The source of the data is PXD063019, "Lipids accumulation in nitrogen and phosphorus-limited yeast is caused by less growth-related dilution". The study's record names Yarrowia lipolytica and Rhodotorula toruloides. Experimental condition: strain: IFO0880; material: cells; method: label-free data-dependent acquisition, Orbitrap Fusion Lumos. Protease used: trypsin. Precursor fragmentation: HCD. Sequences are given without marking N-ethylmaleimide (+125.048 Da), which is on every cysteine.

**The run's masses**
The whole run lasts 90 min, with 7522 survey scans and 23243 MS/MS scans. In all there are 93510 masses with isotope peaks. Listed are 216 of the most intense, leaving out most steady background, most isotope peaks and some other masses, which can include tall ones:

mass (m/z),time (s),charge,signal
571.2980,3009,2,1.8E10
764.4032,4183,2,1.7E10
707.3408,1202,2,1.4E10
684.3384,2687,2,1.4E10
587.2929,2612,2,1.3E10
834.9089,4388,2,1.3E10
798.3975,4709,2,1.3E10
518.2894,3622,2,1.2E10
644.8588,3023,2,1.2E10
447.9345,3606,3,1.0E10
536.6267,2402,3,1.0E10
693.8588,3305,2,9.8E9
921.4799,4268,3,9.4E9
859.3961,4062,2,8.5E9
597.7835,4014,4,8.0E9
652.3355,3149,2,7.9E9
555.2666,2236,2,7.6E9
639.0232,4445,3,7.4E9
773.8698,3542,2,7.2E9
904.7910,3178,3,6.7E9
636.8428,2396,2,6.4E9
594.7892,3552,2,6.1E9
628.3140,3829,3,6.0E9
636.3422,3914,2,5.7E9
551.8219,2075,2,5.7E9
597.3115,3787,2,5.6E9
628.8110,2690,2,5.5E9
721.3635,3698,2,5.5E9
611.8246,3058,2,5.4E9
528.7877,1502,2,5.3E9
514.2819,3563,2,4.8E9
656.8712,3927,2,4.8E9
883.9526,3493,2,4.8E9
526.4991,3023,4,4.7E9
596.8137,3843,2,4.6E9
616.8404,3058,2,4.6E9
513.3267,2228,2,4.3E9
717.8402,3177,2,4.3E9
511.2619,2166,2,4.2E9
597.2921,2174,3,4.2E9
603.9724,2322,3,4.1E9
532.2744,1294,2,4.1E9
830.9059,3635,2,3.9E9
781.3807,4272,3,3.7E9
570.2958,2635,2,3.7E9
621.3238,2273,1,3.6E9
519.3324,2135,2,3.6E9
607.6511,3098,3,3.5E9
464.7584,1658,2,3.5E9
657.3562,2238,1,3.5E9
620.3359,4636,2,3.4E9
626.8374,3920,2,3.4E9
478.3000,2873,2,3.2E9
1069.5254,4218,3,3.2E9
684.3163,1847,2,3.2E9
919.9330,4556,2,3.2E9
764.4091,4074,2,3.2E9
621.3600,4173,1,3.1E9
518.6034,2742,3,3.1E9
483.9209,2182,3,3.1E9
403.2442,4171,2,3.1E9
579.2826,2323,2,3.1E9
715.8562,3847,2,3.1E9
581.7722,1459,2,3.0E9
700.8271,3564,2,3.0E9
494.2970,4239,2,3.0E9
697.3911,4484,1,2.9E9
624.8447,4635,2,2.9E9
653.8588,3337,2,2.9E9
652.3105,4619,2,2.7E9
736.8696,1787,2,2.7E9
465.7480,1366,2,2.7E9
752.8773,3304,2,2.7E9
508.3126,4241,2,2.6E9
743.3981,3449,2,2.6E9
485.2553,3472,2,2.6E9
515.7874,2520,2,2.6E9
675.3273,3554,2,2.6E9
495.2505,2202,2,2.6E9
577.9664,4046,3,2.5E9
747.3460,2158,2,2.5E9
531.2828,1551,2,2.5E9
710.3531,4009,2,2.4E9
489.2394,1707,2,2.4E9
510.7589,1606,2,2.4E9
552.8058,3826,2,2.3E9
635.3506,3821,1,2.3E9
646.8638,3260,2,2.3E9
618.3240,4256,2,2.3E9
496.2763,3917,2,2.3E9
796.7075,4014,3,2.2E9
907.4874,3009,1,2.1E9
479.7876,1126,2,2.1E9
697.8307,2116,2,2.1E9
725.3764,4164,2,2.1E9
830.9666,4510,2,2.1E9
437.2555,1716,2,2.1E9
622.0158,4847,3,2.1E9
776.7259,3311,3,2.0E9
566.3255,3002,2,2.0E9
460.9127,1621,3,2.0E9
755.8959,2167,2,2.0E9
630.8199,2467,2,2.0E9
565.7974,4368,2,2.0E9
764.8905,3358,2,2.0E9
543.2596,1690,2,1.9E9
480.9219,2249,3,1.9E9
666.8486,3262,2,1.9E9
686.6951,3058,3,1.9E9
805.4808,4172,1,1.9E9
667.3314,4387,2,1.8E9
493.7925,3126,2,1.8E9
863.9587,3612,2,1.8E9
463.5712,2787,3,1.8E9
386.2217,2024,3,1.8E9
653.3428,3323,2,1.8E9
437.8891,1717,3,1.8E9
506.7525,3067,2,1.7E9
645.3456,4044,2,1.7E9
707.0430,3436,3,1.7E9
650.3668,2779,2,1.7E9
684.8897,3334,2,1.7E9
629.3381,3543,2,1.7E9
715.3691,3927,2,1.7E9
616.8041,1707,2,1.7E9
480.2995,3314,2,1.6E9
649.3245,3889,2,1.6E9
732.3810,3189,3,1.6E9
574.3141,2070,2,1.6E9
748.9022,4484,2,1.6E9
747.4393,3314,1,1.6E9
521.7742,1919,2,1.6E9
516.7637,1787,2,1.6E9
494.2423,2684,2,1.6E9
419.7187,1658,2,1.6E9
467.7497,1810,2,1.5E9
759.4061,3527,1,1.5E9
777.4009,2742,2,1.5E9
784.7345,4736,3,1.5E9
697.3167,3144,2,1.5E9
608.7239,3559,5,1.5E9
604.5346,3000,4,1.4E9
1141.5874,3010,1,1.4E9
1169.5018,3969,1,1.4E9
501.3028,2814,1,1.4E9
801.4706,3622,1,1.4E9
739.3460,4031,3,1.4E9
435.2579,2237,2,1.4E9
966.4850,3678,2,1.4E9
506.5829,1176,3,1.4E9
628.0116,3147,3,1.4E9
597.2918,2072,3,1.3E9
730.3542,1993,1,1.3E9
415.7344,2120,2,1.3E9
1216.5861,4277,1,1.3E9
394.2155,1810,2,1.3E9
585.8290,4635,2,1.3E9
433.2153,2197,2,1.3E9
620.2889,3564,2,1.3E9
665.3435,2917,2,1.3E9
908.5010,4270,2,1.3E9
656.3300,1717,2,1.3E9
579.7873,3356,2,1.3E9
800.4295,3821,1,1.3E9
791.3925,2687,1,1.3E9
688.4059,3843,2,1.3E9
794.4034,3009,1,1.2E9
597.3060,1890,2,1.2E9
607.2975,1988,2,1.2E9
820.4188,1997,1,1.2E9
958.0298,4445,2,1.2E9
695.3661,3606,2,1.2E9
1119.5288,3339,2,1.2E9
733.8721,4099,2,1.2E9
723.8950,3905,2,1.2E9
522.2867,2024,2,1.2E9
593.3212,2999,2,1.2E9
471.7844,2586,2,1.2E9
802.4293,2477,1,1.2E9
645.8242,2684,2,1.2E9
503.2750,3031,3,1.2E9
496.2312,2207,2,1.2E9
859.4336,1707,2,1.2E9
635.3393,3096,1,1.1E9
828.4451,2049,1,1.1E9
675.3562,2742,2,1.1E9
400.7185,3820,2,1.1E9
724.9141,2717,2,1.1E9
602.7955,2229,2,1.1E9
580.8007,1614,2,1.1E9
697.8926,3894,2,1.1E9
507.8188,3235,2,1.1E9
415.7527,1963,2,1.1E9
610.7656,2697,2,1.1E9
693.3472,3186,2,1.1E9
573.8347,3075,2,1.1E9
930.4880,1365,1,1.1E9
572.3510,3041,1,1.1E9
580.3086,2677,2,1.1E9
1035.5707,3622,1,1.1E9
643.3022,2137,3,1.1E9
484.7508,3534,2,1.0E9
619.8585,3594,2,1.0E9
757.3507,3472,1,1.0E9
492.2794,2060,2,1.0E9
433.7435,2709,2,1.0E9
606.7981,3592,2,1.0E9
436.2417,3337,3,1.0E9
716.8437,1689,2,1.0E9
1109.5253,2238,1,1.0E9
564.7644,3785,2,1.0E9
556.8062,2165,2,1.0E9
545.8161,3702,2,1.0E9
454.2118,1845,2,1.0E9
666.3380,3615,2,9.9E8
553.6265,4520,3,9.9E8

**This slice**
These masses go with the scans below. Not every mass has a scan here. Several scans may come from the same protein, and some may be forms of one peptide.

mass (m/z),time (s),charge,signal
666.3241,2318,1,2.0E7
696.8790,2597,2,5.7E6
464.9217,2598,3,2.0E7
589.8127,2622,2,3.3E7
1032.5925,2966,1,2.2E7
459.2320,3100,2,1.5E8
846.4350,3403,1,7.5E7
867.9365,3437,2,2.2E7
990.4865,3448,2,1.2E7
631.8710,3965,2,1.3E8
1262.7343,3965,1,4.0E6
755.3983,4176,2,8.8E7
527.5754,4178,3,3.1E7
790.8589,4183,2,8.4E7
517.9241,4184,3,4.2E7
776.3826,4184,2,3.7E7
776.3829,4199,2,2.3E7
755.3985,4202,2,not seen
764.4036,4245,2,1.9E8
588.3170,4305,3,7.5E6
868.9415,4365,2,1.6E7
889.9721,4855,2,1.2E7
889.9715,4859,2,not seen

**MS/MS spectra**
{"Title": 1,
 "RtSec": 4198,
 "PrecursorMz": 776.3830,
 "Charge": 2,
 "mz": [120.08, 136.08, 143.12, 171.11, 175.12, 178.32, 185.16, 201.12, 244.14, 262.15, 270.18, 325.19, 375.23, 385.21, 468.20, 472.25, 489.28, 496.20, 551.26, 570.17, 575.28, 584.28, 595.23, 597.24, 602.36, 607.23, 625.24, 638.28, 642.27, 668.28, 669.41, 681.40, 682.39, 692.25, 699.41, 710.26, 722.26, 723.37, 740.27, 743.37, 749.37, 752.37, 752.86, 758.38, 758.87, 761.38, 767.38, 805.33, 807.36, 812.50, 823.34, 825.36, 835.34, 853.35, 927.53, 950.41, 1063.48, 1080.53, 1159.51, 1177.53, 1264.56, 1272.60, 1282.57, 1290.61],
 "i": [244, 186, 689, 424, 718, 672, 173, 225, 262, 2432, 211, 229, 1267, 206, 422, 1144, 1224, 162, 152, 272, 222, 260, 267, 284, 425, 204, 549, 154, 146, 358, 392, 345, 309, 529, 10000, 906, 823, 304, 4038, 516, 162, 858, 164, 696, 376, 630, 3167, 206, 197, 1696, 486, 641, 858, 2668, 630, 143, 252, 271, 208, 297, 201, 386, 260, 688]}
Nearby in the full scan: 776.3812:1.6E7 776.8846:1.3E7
Possible peptides:
#1 GIVDSEDLPLNISR with an aluminium ion in place of three protons (+23.958 Da) (unlocalised) (confidence 90%)
Protein: Hsp90 protein-domain containing protein (AAT19DRAFT_11492, A0A2S9ZWY4)
Fragment annotation: a2 (143.12); b2 (171.11); y1 (175.12); internal-IS (201.12); y2-H2O (244.14); y2 (262.15); b3 (270.18); internal-PLN (325.19); y3 (375.23); y4-NH3 (472.25); y4 (489.28); y10-H2O^2+ (575.28); y10^2+ (584.28); a6 (597.24); y5 (602.36); b6-H2O (607.23); b6 (625.24); y6-H2O (681.40); y6-NH3 (682.39); y6 (699.41); b7-H2O (722.26); b7 (740.27); parent-H2O^2+ (767.38); y7 (812.50); a8 (825.36); b8-H2O (835.34); b8 (853.35); y8 (927.53); b9 (950.41); b10 (1063.48); y9 (1080.53); b11-H2O (1159.51); b11 (1177.53); y11-H2O (1264.56); b12-H2O (1272.60); b12 (1290.61)

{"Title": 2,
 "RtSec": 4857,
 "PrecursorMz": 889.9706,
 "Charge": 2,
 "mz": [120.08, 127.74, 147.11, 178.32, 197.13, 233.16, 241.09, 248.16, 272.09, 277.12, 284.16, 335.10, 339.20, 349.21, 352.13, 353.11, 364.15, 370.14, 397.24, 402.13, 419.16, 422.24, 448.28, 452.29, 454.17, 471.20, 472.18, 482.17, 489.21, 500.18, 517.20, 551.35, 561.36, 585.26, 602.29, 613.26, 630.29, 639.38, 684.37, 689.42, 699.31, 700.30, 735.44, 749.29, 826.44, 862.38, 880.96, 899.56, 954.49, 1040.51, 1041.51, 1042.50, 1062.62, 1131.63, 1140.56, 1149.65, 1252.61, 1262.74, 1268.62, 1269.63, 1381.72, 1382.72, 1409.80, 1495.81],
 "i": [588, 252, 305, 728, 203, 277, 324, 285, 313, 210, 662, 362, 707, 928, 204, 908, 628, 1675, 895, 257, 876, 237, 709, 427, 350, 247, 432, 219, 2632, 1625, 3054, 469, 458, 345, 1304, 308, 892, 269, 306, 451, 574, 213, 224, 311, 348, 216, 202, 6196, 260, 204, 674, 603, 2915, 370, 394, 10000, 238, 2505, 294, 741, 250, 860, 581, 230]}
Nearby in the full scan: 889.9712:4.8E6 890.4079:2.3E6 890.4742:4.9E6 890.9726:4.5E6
Possible peptides:
#1 H[Oxidation]SEFISYPIQLVTTK (confidence 70%)
Protein: Hsp90 protein-domain containing protein (AAT19DRAFT_11492, A0A2S9ZWY4), if the peptide is right
Fragment annotation: immonium F (120.08); y1 (147.11); b2 (241.09); y2 (248.16); internal-EF (277.12); internal-PIQ (339.20); y3 (349.21); b3-H2O (352.13); internal-SEF (364.15); b3 (370.14); y4 (448.28); internal-PIQL (452.29); a4 (489.21); b4 (517.20); internal-PIQLV (551.35); y5 (561.36); a5 (602.29); b5 (630.29); y6 (689.42); b6-H2O (699.31); b7-H2O (862.38); parent-H2O^2+ (880.96); y8 (899.56); y9 (1062.62); y10-H2O (1131.63); y10 (1149.65); y11 (1262.74); y12 (1409.80)

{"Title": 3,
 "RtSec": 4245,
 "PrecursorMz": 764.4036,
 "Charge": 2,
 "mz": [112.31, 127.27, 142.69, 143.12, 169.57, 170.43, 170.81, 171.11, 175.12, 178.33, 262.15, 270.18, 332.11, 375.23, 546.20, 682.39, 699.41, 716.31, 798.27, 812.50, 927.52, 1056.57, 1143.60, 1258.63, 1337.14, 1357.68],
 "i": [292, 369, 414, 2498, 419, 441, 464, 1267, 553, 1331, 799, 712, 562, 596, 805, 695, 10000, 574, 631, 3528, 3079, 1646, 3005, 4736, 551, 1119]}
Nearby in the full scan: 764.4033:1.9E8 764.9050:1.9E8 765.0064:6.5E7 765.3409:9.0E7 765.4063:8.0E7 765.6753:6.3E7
Relative to scan 1, the neutral mass is about 23.96 Da lighter. The peaks in common include that scan's b2, b3, y1, y2, y3, y6, y7 and y8. Moved by the same mass: scan 1's b7 to 716.31, y9 to 1056.57.
Possible peptides:
#1 GIVDSEDLPLNISR (confidence 99%)
Protein: Hsp90 protein-domain containing protein (AAT19DRAFT_11492, A0A2S9ZWY4)
Fragment annotation: a2 (143.12); b2 (171.11); y1 (175.12); y2 (262.15); b3 (270.18); internal-DSE (332.11); y3 (375.23); y6-NH3 (682.39); y6 (699.41); b7 (716.31); y7 (812.50); y8 (927.52); y9 (1056.57); y10 (1143.60); y11 (1258.63); y12 (1357.68)

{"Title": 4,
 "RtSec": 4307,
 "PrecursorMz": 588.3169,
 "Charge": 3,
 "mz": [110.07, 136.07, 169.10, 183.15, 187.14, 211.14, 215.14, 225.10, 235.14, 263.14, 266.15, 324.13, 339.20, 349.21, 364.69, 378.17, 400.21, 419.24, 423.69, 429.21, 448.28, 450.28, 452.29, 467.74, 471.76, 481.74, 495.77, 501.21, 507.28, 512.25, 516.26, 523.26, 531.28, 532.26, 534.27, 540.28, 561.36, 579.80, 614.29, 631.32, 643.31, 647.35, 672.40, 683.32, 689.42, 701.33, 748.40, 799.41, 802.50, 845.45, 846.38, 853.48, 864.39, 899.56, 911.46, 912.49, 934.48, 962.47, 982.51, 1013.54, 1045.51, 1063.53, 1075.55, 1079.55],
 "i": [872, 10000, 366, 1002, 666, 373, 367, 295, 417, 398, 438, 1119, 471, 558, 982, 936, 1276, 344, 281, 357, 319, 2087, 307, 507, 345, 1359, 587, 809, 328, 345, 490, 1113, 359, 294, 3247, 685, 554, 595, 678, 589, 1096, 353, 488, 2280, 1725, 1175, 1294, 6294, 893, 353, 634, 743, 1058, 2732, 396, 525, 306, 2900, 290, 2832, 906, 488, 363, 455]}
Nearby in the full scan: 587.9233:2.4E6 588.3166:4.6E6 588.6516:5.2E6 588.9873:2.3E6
Possible peptides:
#1 HSEFISYPIQLVTTK (confidence 99%)
Protein: Hsp90 protein-domain containing protein (AAT19DRAFT_11492, A0A2S9ZWY4)
Fragment annotation: immonium H (110.07); immonium Y (136.07); internal-PI-CO (183.15); internal-PI (211.14); b2 (225.10); internal-PIQ (339.20); y3 (349.21); b7-H2O^2+ (423.69); y4 (448.28); y8^2+ (450.28); internal-PIQL (452.29); b4 (501.21); y5 (561.36); b5 (614.29); y6-NH3 (672.40); b6-H2O (683.32); y6 (689.42); b6 (701.33); y7 (802.50); b7-H2O (846.38); b7 (864.39); y8 (899.56)

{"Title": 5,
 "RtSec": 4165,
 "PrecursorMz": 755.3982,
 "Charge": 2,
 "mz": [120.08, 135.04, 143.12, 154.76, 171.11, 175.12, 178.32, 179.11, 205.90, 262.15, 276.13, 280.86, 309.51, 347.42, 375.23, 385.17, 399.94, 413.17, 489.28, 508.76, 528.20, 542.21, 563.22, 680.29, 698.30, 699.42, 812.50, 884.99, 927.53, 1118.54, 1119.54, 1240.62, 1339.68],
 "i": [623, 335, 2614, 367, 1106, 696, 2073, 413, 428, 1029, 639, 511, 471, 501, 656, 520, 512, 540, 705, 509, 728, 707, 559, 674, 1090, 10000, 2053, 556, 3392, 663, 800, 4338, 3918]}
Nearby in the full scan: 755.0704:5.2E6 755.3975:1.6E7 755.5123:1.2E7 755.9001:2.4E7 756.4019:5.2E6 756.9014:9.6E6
Possible peptides:
#1 GIVD[Dehydrated]SEDLPLNISR (confidence 35%)
#2 GIVDS[Dehydrated]EDLPLNISR (confidence 30%)
#3 GIVDSE[Dehydrated]DLPLNISR (confidence 20%)
The doubt is over which residue is modified.
Protein: Hsp90 protein-domain containing protein (AAT19DRAFT_11492, A0A2S9ZWY4)
Fragment annotation for the first candidate: a2 (143.12); b2 (171.11); y1 (175.12); y2 (262.15); y3 (375.23); internal-VD[Dehydrated]SE (413.17); y4 (489.28); b7-H2O (680.29); b7 (698.30); y6 (699.42); y7 (812.50); y8 (927.53); b11-NH3 (1118.54); b11-NH3 M+1 (1119.54); y11 (1240.62); y12 (1339.68)

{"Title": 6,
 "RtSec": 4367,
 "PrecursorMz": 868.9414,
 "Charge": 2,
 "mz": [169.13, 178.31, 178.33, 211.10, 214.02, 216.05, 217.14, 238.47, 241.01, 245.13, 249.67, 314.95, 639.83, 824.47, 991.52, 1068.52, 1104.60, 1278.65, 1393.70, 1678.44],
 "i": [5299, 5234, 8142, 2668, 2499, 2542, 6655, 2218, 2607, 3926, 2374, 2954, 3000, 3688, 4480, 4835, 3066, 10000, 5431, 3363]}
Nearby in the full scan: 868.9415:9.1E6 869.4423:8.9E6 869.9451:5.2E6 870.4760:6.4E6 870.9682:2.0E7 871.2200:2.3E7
Possible peptides:
#1 LMVDPIDEYATTQLK (confidence 90%)
Protein: Hsp90 protein-domain containing protein (AAT19DRAFT_11492, A0A2S9ZWY4)
Fragment annotation: a2 (217.14); b2 (245.13); y11^2+ (639.83); y9 (1068.52); y11 (1278.65)

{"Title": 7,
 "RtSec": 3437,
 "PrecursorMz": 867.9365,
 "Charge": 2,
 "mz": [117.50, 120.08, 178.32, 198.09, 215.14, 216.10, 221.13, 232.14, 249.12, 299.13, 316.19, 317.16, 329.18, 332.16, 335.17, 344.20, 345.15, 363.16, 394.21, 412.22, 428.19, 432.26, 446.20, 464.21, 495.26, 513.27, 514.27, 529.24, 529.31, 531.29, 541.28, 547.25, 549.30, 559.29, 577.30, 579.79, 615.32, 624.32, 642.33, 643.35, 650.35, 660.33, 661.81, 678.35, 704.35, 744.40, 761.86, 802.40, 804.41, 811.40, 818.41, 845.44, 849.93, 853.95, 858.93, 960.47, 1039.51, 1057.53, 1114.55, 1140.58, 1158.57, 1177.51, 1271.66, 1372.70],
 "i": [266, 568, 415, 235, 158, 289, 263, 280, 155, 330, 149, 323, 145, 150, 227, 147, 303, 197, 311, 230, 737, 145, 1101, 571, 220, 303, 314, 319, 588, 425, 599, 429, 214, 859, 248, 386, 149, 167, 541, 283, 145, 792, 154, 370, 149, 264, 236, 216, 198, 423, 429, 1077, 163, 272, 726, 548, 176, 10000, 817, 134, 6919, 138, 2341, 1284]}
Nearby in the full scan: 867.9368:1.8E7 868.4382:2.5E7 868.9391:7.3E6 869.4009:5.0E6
Possible peptides:
#1 GGTFTITPDTTNPSLGR (confidence 99%)
Protein: Hsp90 protein-domain containing protein (AAT19DRAFT_11492, A0A2S9ZWY4)
Fragment annotation: immonium F (120.08); b3-H2O (198.09); internal-TI (215.14); b3 (216.10); internal-TF-CO (221.13); y2 (232.14); internal-TF (249.12); internal-NPS (299.13); internal-TIT (316.19); a4 (335.17); b4-H2O (345.15); b4 (363.16); internal-NPSL (412.22); y4 (432.26); b5-H2O (446.20); b5 (464.21); y5 (529.31); a6 (549.30); b6-H2O (559.29); b6 (577.30); y11^2+ (579.79); y6 (643.35); a7 (650.35); b7-H2O (660.33); b7 (678.35); y7 (744.40); y15-NH3^2+ (802.40); y8 (845.44); parent-H2O^2+ (858.93); y9 (960.47); y10-H2O (1039.51); y10 (1057.53); y11 (1158.57); y12 (1271.66); y13 (1372.70)

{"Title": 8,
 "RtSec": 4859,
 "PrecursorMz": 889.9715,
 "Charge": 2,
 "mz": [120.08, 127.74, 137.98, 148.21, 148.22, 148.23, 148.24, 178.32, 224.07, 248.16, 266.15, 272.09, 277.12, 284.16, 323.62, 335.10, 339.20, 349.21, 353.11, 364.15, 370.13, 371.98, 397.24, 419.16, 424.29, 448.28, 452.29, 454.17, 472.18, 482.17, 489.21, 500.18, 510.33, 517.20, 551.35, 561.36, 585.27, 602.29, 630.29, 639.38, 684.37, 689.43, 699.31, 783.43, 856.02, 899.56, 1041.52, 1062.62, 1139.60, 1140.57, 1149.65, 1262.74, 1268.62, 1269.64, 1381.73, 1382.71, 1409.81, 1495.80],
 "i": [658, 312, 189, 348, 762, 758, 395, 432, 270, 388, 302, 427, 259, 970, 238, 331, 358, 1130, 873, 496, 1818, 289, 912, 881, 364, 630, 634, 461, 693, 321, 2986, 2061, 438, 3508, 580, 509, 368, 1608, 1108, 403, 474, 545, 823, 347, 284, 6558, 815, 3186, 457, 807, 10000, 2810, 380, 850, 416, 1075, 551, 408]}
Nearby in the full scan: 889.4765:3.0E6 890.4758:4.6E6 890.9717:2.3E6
Against scan 4, the neutral mass is about 16.00 Da heavier. Recurring here: scan 4's y3, y4, y5, y6 and y8. Shifted by that mass: scan 4's b4 to 517.20, b5 to 630.29.
Possible peptides:
#1 H[Oxidation]SEFISYPIQLVTTK (confidence 70%)
Protein: Hsp90 protein-domain containing protein (AAT19DRAFT_11492, A0A2S9ZWY4), if the peptide is right
Fragment annotation: immonium F (120.08); y2 (248.16); internal-EF (277.12); internal-PIQ (339.20); y3 (349.21); internal-SEF (364.15); b3 (370.13); y4 (448.28); internal-PIQL (452.29); a4 (489.21); b4 (517.20); internal-PIQLV (551.35); y5 (561.36); a5 (602.29); b5 (630.29); y6 (689.43); b6-H2O (699.31); y8 (899.56); y9 (1062.62); y10 (1149.65); y11 (1262.74); y12 (1409.81)

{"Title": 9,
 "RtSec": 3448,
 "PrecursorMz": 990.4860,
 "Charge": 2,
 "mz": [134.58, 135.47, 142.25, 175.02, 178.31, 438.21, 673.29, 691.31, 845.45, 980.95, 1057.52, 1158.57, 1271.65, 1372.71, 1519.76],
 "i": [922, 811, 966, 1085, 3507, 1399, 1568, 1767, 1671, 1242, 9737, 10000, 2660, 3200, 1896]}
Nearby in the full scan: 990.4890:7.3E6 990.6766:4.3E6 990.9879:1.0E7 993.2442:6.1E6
Relative to scan 7, this peptide measures about 245.10 Da heavier. Shared peaks include scan 7's y8, y10, y11, y12 and y13.
Possible peptides:
#1 SSAGGTFTITPDTTNPSLGR (confidence 90%)
Protein: Hsp90 protein-domain containing protein (AAT19DRAFT_11492, A0A2S9ZWY4)
Fragment annotation: b8-H2O (691.31); y8 (845.45); y10 (1057.52); y11 (1158.57); y12 (1271.65); y13 (1372.71); y14 (1519.76)

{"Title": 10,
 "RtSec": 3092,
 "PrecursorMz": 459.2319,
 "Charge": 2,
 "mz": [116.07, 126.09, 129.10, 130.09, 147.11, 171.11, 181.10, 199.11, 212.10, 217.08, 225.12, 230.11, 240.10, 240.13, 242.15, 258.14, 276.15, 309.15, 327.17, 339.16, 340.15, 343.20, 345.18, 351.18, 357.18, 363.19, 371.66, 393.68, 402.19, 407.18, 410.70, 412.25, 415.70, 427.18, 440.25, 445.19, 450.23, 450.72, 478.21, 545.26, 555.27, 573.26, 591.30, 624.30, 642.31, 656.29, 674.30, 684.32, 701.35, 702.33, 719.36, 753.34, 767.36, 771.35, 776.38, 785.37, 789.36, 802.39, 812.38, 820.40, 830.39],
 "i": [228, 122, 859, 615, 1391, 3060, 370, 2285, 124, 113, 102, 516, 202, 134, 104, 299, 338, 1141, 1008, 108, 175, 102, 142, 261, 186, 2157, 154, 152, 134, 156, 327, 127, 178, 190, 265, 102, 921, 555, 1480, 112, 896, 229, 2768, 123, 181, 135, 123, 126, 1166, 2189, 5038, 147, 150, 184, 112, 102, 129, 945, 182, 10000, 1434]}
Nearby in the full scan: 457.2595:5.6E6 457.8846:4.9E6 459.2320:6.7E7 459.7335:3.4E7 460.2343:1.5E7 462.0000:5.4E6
Possible peptides:
#1 PTQLDSEK (confidence 99%)
Protein: Hsp90 protein-domain containing protein (AAT19DRAFT_11492, A0A2S9ZWY4)
Fragment annotation: y1-H2O (129.10); y1-NH3 (130.09); y1 (147.11); a2 (171.11); b2-H2O (181.10); b2 (199.11); internal-TQ-H2O (212.10); internal-SE (217.08); internal-TQ (230.11); internal-QL (242.15); y2-H2O (258.14); y2 (276.15); b3-H2O (309.15); b3 (327.17); internal-TQL (343.20); y3-H2O (345.18); y6-H2O^2+ (351.18); internal-QLD (357.18); y3 (363.19); y7-NH3^2+ (402.19); y7^2+ (410.70); a4 (412.25); b4 (440.25); internal-LDSE (445.19); parent-H2O^2+ (450.23); parent-NH3^2+ (450.72); y4 (478.21); b5 (555.27); y5 (591.30); b6-H2O (624.30); b6 (642.31); y6-H2O (701.35); y6-NH3 (702.33); y6 (719.36); b7-H2O (753.34); b7 (771.35); y7-H2O (802.39); y7 (820.40)

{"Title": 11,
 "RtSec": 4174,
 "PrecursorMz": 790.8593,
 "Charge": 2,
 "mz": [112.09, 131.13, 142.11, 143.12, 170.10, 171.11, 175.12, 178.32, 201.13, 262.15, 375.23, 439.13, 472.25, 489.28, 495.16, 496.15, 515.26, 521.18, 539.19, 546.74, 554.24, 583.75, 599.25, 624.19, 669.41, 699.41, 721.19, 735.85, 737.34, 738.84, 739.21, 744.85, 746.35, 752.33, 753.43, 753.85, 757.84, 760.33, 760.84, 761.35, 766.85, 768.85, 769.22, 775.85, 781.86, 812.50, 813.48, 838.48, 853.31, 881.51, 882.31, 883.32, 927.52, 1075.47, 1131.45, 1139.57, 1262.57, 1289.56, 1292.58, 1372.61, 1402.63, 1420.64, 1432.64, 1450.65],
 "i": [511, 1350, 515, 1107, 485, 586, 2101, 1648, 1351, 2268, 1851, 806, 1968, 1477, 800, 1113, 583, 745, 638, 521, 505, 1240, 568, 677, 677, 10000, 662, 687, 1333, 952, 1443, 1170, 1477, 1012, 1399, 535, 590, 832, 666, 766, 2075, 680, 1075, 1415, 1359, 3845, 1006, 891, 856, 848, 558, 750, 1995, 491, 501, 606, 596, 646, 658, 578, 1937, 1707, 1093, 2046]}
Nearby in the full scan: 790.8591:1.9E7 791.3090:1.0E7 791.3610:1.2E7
Relative to scan 3, this peptide measures about 52.91 Da heavier. Recurring here: that scan's b2, y1, y2, y3, y6, y7 and y8. Moved by the same mass: scan 3's b7 to 769.22.
Possible peptides:
#1 GIVDSEDLPLNISR plus an iron(III) ion in place of three protons (+52.911 Da), site not determined (confidence 90%)
Protein: Hsp90 protein-domain containing protein (AAT19DRAFT_11492, A0A2S9ZWY4)
Fragment annotation: immonium R-NH3 (112.09); a2 (143.12); b2 (171.11); y1 (175.12); y2 (262.15); y3 (375.23); b5 (472.25); y4 (489.28); y6 (699.41); y13-NH3^2+ (753.85); b7 (769.22); parent-H2O^2+ (781.86); y7 (812.50); b8 (882.31); y8 (927.52)

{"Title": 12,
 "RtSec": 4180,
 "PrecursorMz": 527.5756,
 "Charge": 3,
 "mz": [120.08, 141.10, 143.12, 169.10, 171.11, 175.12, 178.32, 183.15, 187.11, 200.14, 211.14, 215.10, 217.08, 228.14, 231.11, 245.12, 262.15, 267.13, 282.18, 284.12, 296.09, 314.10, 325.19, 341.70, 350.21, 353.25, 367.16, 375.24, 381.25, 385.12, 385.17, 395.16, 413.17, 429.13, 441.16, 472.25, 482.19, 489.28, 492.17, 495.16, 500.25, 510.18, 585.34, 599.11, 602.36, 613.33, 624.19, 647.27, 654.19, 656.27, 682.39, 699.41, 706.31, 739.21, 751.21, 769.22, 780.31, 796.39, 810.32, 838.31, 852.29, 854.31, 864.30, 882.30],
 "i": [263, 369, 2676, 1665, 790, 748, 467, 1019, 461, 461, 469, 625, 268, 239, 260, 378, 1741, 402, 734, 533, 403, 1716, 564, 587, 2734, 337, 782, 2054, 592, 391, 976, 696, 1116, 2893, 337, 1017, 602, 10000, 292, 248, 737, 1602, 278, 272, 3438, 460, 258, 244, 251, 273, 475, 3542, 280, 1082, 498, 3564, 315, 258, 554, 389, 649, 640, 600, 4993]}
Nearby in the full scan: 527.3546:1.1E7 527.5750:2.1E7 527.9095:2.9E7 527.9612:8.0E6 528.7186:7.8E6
Same neutral mass as scan 11, in a different charge state and at about the same time. The peaks in common include scan 11's b2, b7, b8, y1, y2, y3, y4 and y6.
Possible peptides:
#1 GIVDSEDLPLNISR, carrying an iron(III) ion in place of three protons (+52.911 Da) at an undetermined site (confidence 90%)
Protein: Hsp90 protein-domain containing protein (AAT19DRAFT_11492, A0A2S9ZWY4)
Fragment annotation: a2 (143.12); b2 (171.11); y1 (175.12); internal-LP-CO (183.15); internal-VD-CO (187.11); internal-LN-CO (200.14); internal-LP (211.14); internal-VD (215.10); internal-LN (228.14); y2-NH3 (245.12); y2 (262.15); internal-PLN (325.19); y6-NH3^2+ (341.70); y6^2+ (350.21); y3 (375.24); y4-NH3 (472.25); y4 (489.28); y5 (602.36); y11-H2O^2+ (647.27); y11^2+ (656.27); y6-NH3 (682.39); y6 (699.41); b7-H2O (751.21); b7 (769.22); a8 (854.31); b8-H2O (864.30); b8 (882.30)

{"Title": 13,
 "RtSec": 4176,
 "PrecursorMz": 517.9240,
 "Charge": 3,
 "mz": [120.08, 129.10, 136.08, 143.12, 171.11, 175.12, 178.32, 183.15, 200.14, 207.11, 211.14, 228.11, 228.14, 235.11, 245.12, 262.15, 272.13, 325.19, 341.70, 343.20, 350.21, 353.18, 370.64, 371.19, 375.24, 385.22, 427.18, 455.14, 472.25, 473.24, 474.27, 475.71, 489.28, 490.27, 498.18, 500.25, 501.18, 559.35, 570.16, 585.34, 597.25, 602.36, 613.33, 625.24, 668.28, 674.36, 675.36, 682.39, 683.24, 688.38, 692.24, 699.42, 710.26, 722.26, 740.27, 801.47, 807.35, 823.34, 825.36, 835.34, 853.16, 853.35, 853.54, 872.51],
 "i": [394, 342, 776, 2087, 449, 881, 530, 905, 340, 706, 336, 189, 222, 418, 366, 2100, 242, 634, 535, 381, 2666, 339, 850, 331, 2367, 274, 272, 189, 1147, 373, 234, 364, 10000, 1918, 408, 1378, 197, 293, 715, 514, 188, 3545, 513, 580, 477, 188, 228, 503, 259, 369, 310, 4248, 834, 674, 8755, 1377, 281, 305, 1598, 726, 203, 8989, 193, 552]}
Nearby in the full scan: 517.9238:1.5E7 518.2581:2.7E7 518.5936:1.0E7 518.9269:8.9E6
Same neutral mass as scan 1, at another charge and at about the same time. A modification may sit on another residue here, which would move the fragments between the two sites. Shared peaks include that scan's b7, b8, y1, y2, y3, y4, y5 and y6.
Possible peptides:
#1 GIVDSEDLPLNISR plus an aluminium ion in place of three protons (+23.958 Da), site not determined (confidence 90%)
Protein: Hsp90 protein-domain containing protein (AAT19DRAFT_11492, A0A2S9ZWY4)
Fragment annotation: a2 (143.12); b2 (171.11); y1 (175.12); internal-LP-CO (183.15); internal-LN-CO (200.14); internal-LP (211.14); internal-LN (228.14); y2-NH3 (245.12); y2 (262.15); internal-PLN (325.19); y6-NH3^2+ (341.70); y6^2+ (350.21); y3 (375.24); internal-VD[Cation:Al]SE (455.14); y4-NH3 (472.25); y4 (489.28); y5-NH3 (585.34); a6 (597.25); y5 (602.36); b6 (625.24); y6-NH3 (682.39); y6 (699.42); b7-H2O (722.26); b7 (740.27); a8 (825.36); b8-H2O (835.34); b8 (853.35)

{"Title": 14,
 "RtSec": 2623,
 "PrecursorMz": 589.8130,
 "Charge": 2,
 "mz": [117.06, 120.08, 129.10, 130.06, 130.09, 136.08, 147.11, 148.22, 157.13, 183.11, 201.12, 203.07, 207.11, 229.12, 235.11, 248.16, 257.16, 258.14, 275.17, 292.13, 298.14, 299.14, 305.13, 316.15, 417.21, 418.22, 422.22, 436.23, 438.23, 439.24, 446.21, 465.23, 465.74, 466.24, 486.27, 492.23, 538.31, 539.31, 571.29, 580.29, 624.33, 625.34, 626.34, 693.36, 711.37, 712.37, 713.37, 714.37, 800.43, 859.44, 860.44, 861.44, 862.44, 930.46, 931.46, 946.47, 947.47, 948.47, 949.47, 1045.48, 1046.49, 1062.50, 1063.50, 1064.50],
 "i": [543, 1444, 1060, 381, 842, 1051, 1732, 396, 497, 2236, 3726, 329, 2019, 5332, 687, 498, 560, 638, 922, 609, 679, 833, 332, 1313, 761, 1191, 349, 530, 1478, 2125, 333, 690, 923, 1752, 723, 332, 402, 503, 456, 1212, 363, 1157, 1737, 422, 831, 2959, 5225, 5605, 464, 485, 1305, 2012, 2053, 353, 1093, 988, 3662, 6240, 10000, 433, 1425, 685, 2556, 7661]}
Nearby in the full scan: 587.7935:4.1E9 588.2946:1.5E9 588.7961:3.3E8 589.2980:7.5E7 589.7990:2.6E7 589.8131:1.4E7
Possible peptides:
#1 TIRDSGIGMTK (confidence 80%)
Protein: Hsp90 protein-domain containing protein (AAT19DRAFT_11492, A0A2S9ZWY4), if the peptide is right
Fragment annotation: y1-H2O (129.10); y1-NH3 (130.09); y1 (147.11); y2 (248.16); y4 (436.23); b9^2+ (466.24); b4 (486.27); y7 (693.36); b8 (800.43); b9 (931.46); y9-H2O (946.47)

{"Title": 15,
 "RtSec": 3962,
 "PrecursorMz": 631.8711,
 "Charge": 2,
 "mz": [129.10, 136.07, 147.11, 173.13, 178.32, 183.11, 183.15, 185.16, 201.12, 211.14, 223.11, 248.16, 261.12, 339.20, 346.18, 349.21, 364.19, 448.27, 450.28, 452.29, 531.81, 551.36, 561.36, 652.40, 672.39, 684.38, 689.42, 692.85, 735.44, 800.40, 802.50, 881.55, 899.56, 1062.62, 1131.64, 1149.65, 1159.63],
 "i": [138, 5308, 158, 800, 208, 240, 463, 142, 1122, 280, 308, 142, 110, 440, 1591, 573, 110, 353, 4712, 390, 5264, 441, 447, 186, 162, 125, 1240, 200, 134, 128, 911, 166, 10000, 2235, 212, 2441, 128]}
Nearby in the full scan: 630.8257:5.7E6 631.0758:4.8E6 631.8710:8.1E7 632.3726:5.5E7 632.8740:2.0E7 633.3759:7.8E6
Against scan 4, this peptide measures about 500.20 Da lighter. The peaks in common include that scan's y3, y4, y5, y6, y7, y8 and y8^2+. Shifted by that mass: scan 4's b6 to 201.12 (b2 here), b7 to 364.19 (b3 here).
Possible peptides:
#1 ISYPIQLVTTK (confidence 99%)
Protein: Hsp90 protein-domain containing protein (AAT19DRAFT_11492, A0A2S9ZWY4)
Fragment annotation: y1-H2O (129.10); immonium Y (136.07); y1 (147.11); a2 (173.13); b2-H2O (183.11); internal-PI-CO (183.15); b2 (201.12); internal-PI (211.14); y2 (248.16); internal-YP (261.12); internal-PIQ (339.20); b3-H2O (346.18); y3 (349.21); b3 (364.19); y4 (448.27); y8^2+ (450.28); internal-PIQL (452.29); y9^2+ (531.81); internal-PIQLV (551.36); y5 (561.36); internal-PIQLVT (652.40); y6-NH3 (672.39); b6-H2O (684.38); y6 (689.42); y7 (802.50); y8-H2O (881.55); y8 (899.56); y9 (1062.62); y10-H2O (1131.64); y10 (1149.65)

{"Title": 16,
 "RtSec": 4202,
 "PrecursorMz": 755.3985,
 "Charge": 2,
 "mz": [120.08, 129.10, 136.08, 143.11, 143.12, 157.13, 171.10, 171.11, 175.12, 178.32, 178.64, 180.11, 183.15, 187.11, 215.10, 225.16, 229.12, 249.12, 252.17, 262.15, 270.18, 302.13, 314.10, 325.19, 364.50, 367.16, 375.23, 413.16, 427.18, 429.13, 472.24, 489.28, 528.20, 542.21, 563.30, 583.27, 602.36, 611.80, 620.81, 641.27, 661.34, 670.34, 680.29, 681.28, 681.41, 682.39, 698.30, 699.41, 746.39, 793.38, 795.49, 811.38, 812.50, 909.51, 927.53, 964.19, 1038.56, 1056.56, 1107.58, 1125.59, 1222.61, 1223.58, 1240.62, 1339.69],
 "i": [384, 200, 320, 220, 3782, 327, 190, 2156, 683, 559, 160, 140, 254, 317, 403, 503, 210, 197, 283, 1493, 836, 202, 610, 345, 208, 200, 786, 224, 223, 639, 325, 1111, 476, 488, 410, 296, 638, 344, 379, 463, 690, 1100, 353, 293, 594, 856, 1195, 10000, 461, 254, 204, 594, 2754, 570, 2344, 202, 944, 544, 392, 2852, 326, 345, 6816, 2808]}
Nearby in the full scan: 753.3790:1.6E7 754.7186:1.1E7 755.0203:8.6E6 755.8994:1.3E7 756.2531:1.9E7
Compared with scan 3, this peptide measures about 18.01 Da lighter. Shared peaks include that scan's b3, y1, y2, y3, y6, y7, y8 and y9. Moved by the same mass: that scan's b7 to 698.30, y10 to 1125.59, y11 to 1240.62, y12 to 1339.69.
Possible peptides:
#1 GIVDS[Dehydrated]EDLPLNISR (confidence 70%)
#2 GIVDSE[Dehydrated]DLPLNISR (confidence 15%)
The doubt is over which residue is modified.
Protein: Hsp90 protein-domain containing protein (AAT19DRAFT_11492, A0A2S9ZWY4)
Fragment annotation for the first candidate: a2 (143.12); b2 (171.11); y1 (175.12); internal-VD-CO (187.11); internal-VD (215.10); internal-DL (229.12); b3-H2O (252.17); y2 (262.15); b3 (270.18); internal-DS[Dehydrated]E (314.10); internal-PLN (325.19); y3 (375.23); internal-VDS[Dehydrated]E (413.16); internal-S[Dehydrated]EDL (427.18); internal-DS[Dehydrated]ED (429.13); y4 (489.28); y10^2+ (563.30); b6 (583.27); y5 (602.36); y11-H2O^2+ (611.80); y11^2+ (620.81); y12-H2O^2+ (661.34); y12^2+ (670.34); b7-H2O (680.29); y6-H2O (681.41); y6-NH3 (682.39); b7 (698.30); y6 (699.41); parent-H2O^2+ (746.39); b8-H2O (793.38); b8 (811.38); y7 (812.50); y8-H2O (909.51); y8 (927.53); y9-H2O (1038.56); y9 (1056.56); y10-H2O (1107.58); y10 (1125.59); y11-H2O (1222.61); y11-NH3 (1223.58); y11 (1240.62); y12 (1339.69)

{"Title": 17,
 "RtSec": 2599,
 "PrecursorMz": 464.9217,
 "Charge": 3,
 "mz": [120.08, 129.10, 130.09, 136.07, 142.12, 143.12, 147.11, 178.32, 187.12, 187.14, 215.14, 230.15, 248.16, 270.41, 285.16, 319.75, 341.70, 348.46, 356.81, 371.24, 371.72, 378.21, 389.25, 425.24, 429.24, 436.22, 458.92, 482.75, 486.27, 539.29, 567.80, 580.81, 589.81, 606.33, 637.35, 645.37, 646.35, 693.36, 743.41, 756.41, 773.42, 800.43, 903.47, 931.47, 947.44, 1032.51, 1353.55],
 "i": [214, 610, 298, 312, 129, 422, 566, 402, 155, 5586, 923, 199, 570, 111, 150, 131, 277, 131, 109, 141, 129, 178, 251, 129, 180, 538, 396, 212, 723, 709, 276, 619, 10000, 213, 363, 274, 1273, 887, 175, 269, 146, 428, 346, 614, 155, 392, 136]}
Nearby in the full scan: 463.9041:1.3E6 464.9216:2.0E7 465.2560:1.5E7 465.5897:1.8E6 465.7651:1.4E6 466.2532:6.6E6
Possible peptides:
#1 TLTIRDSGIGMTK (confidence 99%)
Protein: Hsp90 protein-domain containing protein (AAT19DRAFT_11492, A0A2S9ZWY4)
Fragment annotation: y1-H2O (129.10); y1-NH3 (130.09); y1 (147.11); a2 (187.14); b2 (215.14); y2-H2O (230.15); y2 (248.16); b6-H2O^2+ (341.70); internal-TIR (371.24); y4 (436.22); parent-H2O^3+ (458.92); y9^2+ (482.75); internal-TIRD (486.27); y10^2+ (539.29); y11-H2O^2+ (580.81); y11^2+ (589.81); y6 (606.33); y12-H2O^2+ (637.35); y12^2+ (646.35); y7 (693.36)

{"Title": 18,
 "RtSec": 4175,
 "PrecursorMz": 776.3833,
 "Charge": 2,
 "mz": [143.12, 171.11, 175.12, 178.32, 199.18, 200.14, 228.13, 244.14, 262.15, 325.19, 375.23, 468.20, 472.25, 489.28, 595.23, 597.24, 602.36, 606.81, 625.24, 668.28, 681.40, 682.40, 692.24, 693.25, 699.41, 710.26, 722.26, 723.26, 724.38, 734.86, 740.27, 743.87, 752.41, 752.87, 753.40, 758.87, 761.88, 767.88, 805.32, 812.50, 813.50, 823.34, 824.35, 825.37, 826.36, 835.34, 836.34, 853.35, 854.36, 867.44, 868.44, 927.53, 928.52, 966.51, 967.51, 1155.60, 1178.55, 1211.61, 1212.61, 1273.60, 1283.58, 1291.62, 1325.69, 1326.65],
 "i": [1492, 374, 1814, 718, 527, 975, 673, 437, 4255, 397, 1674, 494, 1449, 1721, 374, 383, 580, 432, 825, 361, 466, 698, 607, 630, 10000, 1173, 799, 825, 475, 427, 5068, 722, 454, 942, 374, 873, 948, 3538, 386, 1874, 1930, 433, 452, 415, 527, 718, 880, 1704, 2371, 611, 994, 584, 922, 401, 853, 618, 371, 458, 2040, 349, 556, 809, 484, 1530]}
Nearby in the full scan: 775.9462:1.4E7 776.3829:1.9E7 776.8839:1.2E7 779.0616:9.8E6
Same precursor as scan 1 and at about the same time. A modification may sit on another residue here, which would move the fragments between the two sites. The peaks in common include scan 1's y1, y2, y3, y4, y5, y6, y7 and y8.
Possible peptides:
#1 GIVDSEDLPLNISR plus an aluminium ion in place of three protons (+23.958 Da), site not determined (confidence 90%)
Protein: Hsp90 protein-domain containing protein (AAT19DRAFT_11492, A0A2S9ZWY4)
Fragment annotation: a2 (143.12); b2 (171.11); y1 (175.12); internal-LN-CO (200.14); internal-LN (228.13); y2-H2O (244.14); y2 (262.15); internal-PLN (325.19); y3 (375.23); y4-NH3 (472.25); y4 (489.28); a6 (597.24); y5 (602.36); b6 (625.24); y6-H2O (681.40); y6 (699.41); b7-H2O (722.26); b7 (740.27); y7 (812.50); y7 M+1 (813.50); b8-H2O (835.34); b8 (853.35); y8 (927.53); b12-NH3 (1273.60)

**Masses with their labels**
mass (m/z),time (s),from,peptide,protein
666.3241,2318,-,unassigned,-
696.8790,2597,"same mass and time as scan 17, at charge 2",TLTIRDSGIGMTK,Hsp90 protein-domain containing protein (A0A2S9ZWY4)
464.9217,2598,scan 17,TLTIRDSGIGMTK,Hsp90 protein-domain containing protein (A0A2S9ZWY4)
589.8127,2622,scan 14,TIRDSGIGMTK (uncertain),"Hsp90 protein-domain containing protein (A0A2S9ZWY4), if the peptide is right"
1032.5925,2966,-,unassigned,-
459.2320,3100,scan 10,PTQLDSEK,Hsp90 protein-domain containing protein (A0A2S9ZWY4)
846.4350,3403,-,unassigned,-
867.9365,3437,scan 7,GGTFTITPDTTNPSLGR,Hsp90 protein-domain containing protein (A0A2S9ZWY4)
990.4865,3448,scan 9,SSAGGTFTITPDTTNPSLGR,Hsp90 protein-domain containing protein (A0A2S9ZWY4)
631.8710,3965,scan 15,ISYPIQLVTTK,Hsp90 protein-domain containing protein (A0A2S9ZWY4)
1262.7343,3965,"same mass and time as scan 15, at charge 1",ISYPIQLVTTK,Hsp90 protein-domain containing protein (A0A2S9ZWY4)
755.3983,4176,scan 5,GIVD[Dehydrated]SEDLPLNISR (site uncertain),Hsp90 protein-domain containing protein (A0A2S9ZWY4)
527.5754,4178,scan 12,"GIVDSEDLPLNISR plus an iron(III) ion in place of three protons (+52.911 Da), site not determined",Hsp90 protein-domain containing protein (A0A2S9ZWY4)
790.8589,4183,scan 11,GIVDSEDLPLNISR with an iron(III) ion in place of three protons (+52.911 Da) (unlocalised),Hsp90 protein-domain containing protein (A0A2S9ZWY4)
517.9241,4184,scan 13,GIVDSEDLPLNISR with an aluminium ion in place of three protons (+23.958 Da); the site is not settled,Hsp90 protein-domain containing protein (A0A2S9ZWY4)
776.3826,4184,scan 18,GIVDSEDLPLNISR + an aluminium ion in place of three protons (+23.958 Da) (site open),Hsp90 protein-domain containing protein (A0A2S9ZWY4)
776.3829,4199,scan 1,"GIVDSEDLPLNISR and an aluminium ion in place of three protons (+23.958 Da), position not fixed by the fragments",Hsp90 protein-domain containing protein (A0A2S9ZWY4)
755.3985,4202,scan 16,GIVDS[Dehydrated]EDLPLNISR (site uncertain),Hsp90 protein-domain containing protein (A0A2S9ZWY4)
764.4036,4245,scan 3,GIVDSEDLPLNISR,Hsp90 protein-domain containing protein (A0A2S9ZWY4)
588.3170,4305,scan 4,HSEFISYPIQLVTTK,Hsp90 protein-domain containing protein (A0A2S9ZWY4)
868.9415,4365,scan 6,LMVDPIDEYATTQLK,Hsp90 protein-domain containing protein (A0A2S9ZWY4)
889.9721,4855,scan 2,H[Oxidation]SEFISYPIQLVTTK (uncertain),"Hsp90 protein-domain containing protein (A0A2S9ZWY4), if the peptide is right"
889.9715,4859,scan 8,H[Oxidation]SEFISYPIQLVTTK (uncertain),"Hsp90 protein-domain containing protein (A0A2S9ZWY4), if the peptide is right"

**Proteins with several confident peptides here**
- Scans 1, 3, 4, 5, 6, 7, 9, 10, 11, 12, 13, 15, 16, 17 and 18: 8 peptides of Hsp90 protein-domain containing protein (AAT19DRAFT_11492, A0A2S9ZWY4). These scans cover residues 152-159, 173-185, 249-268, 296-310, 454-467 and 587-601 of its 797 residues. Scans 2, 8 and 14 may belong here too.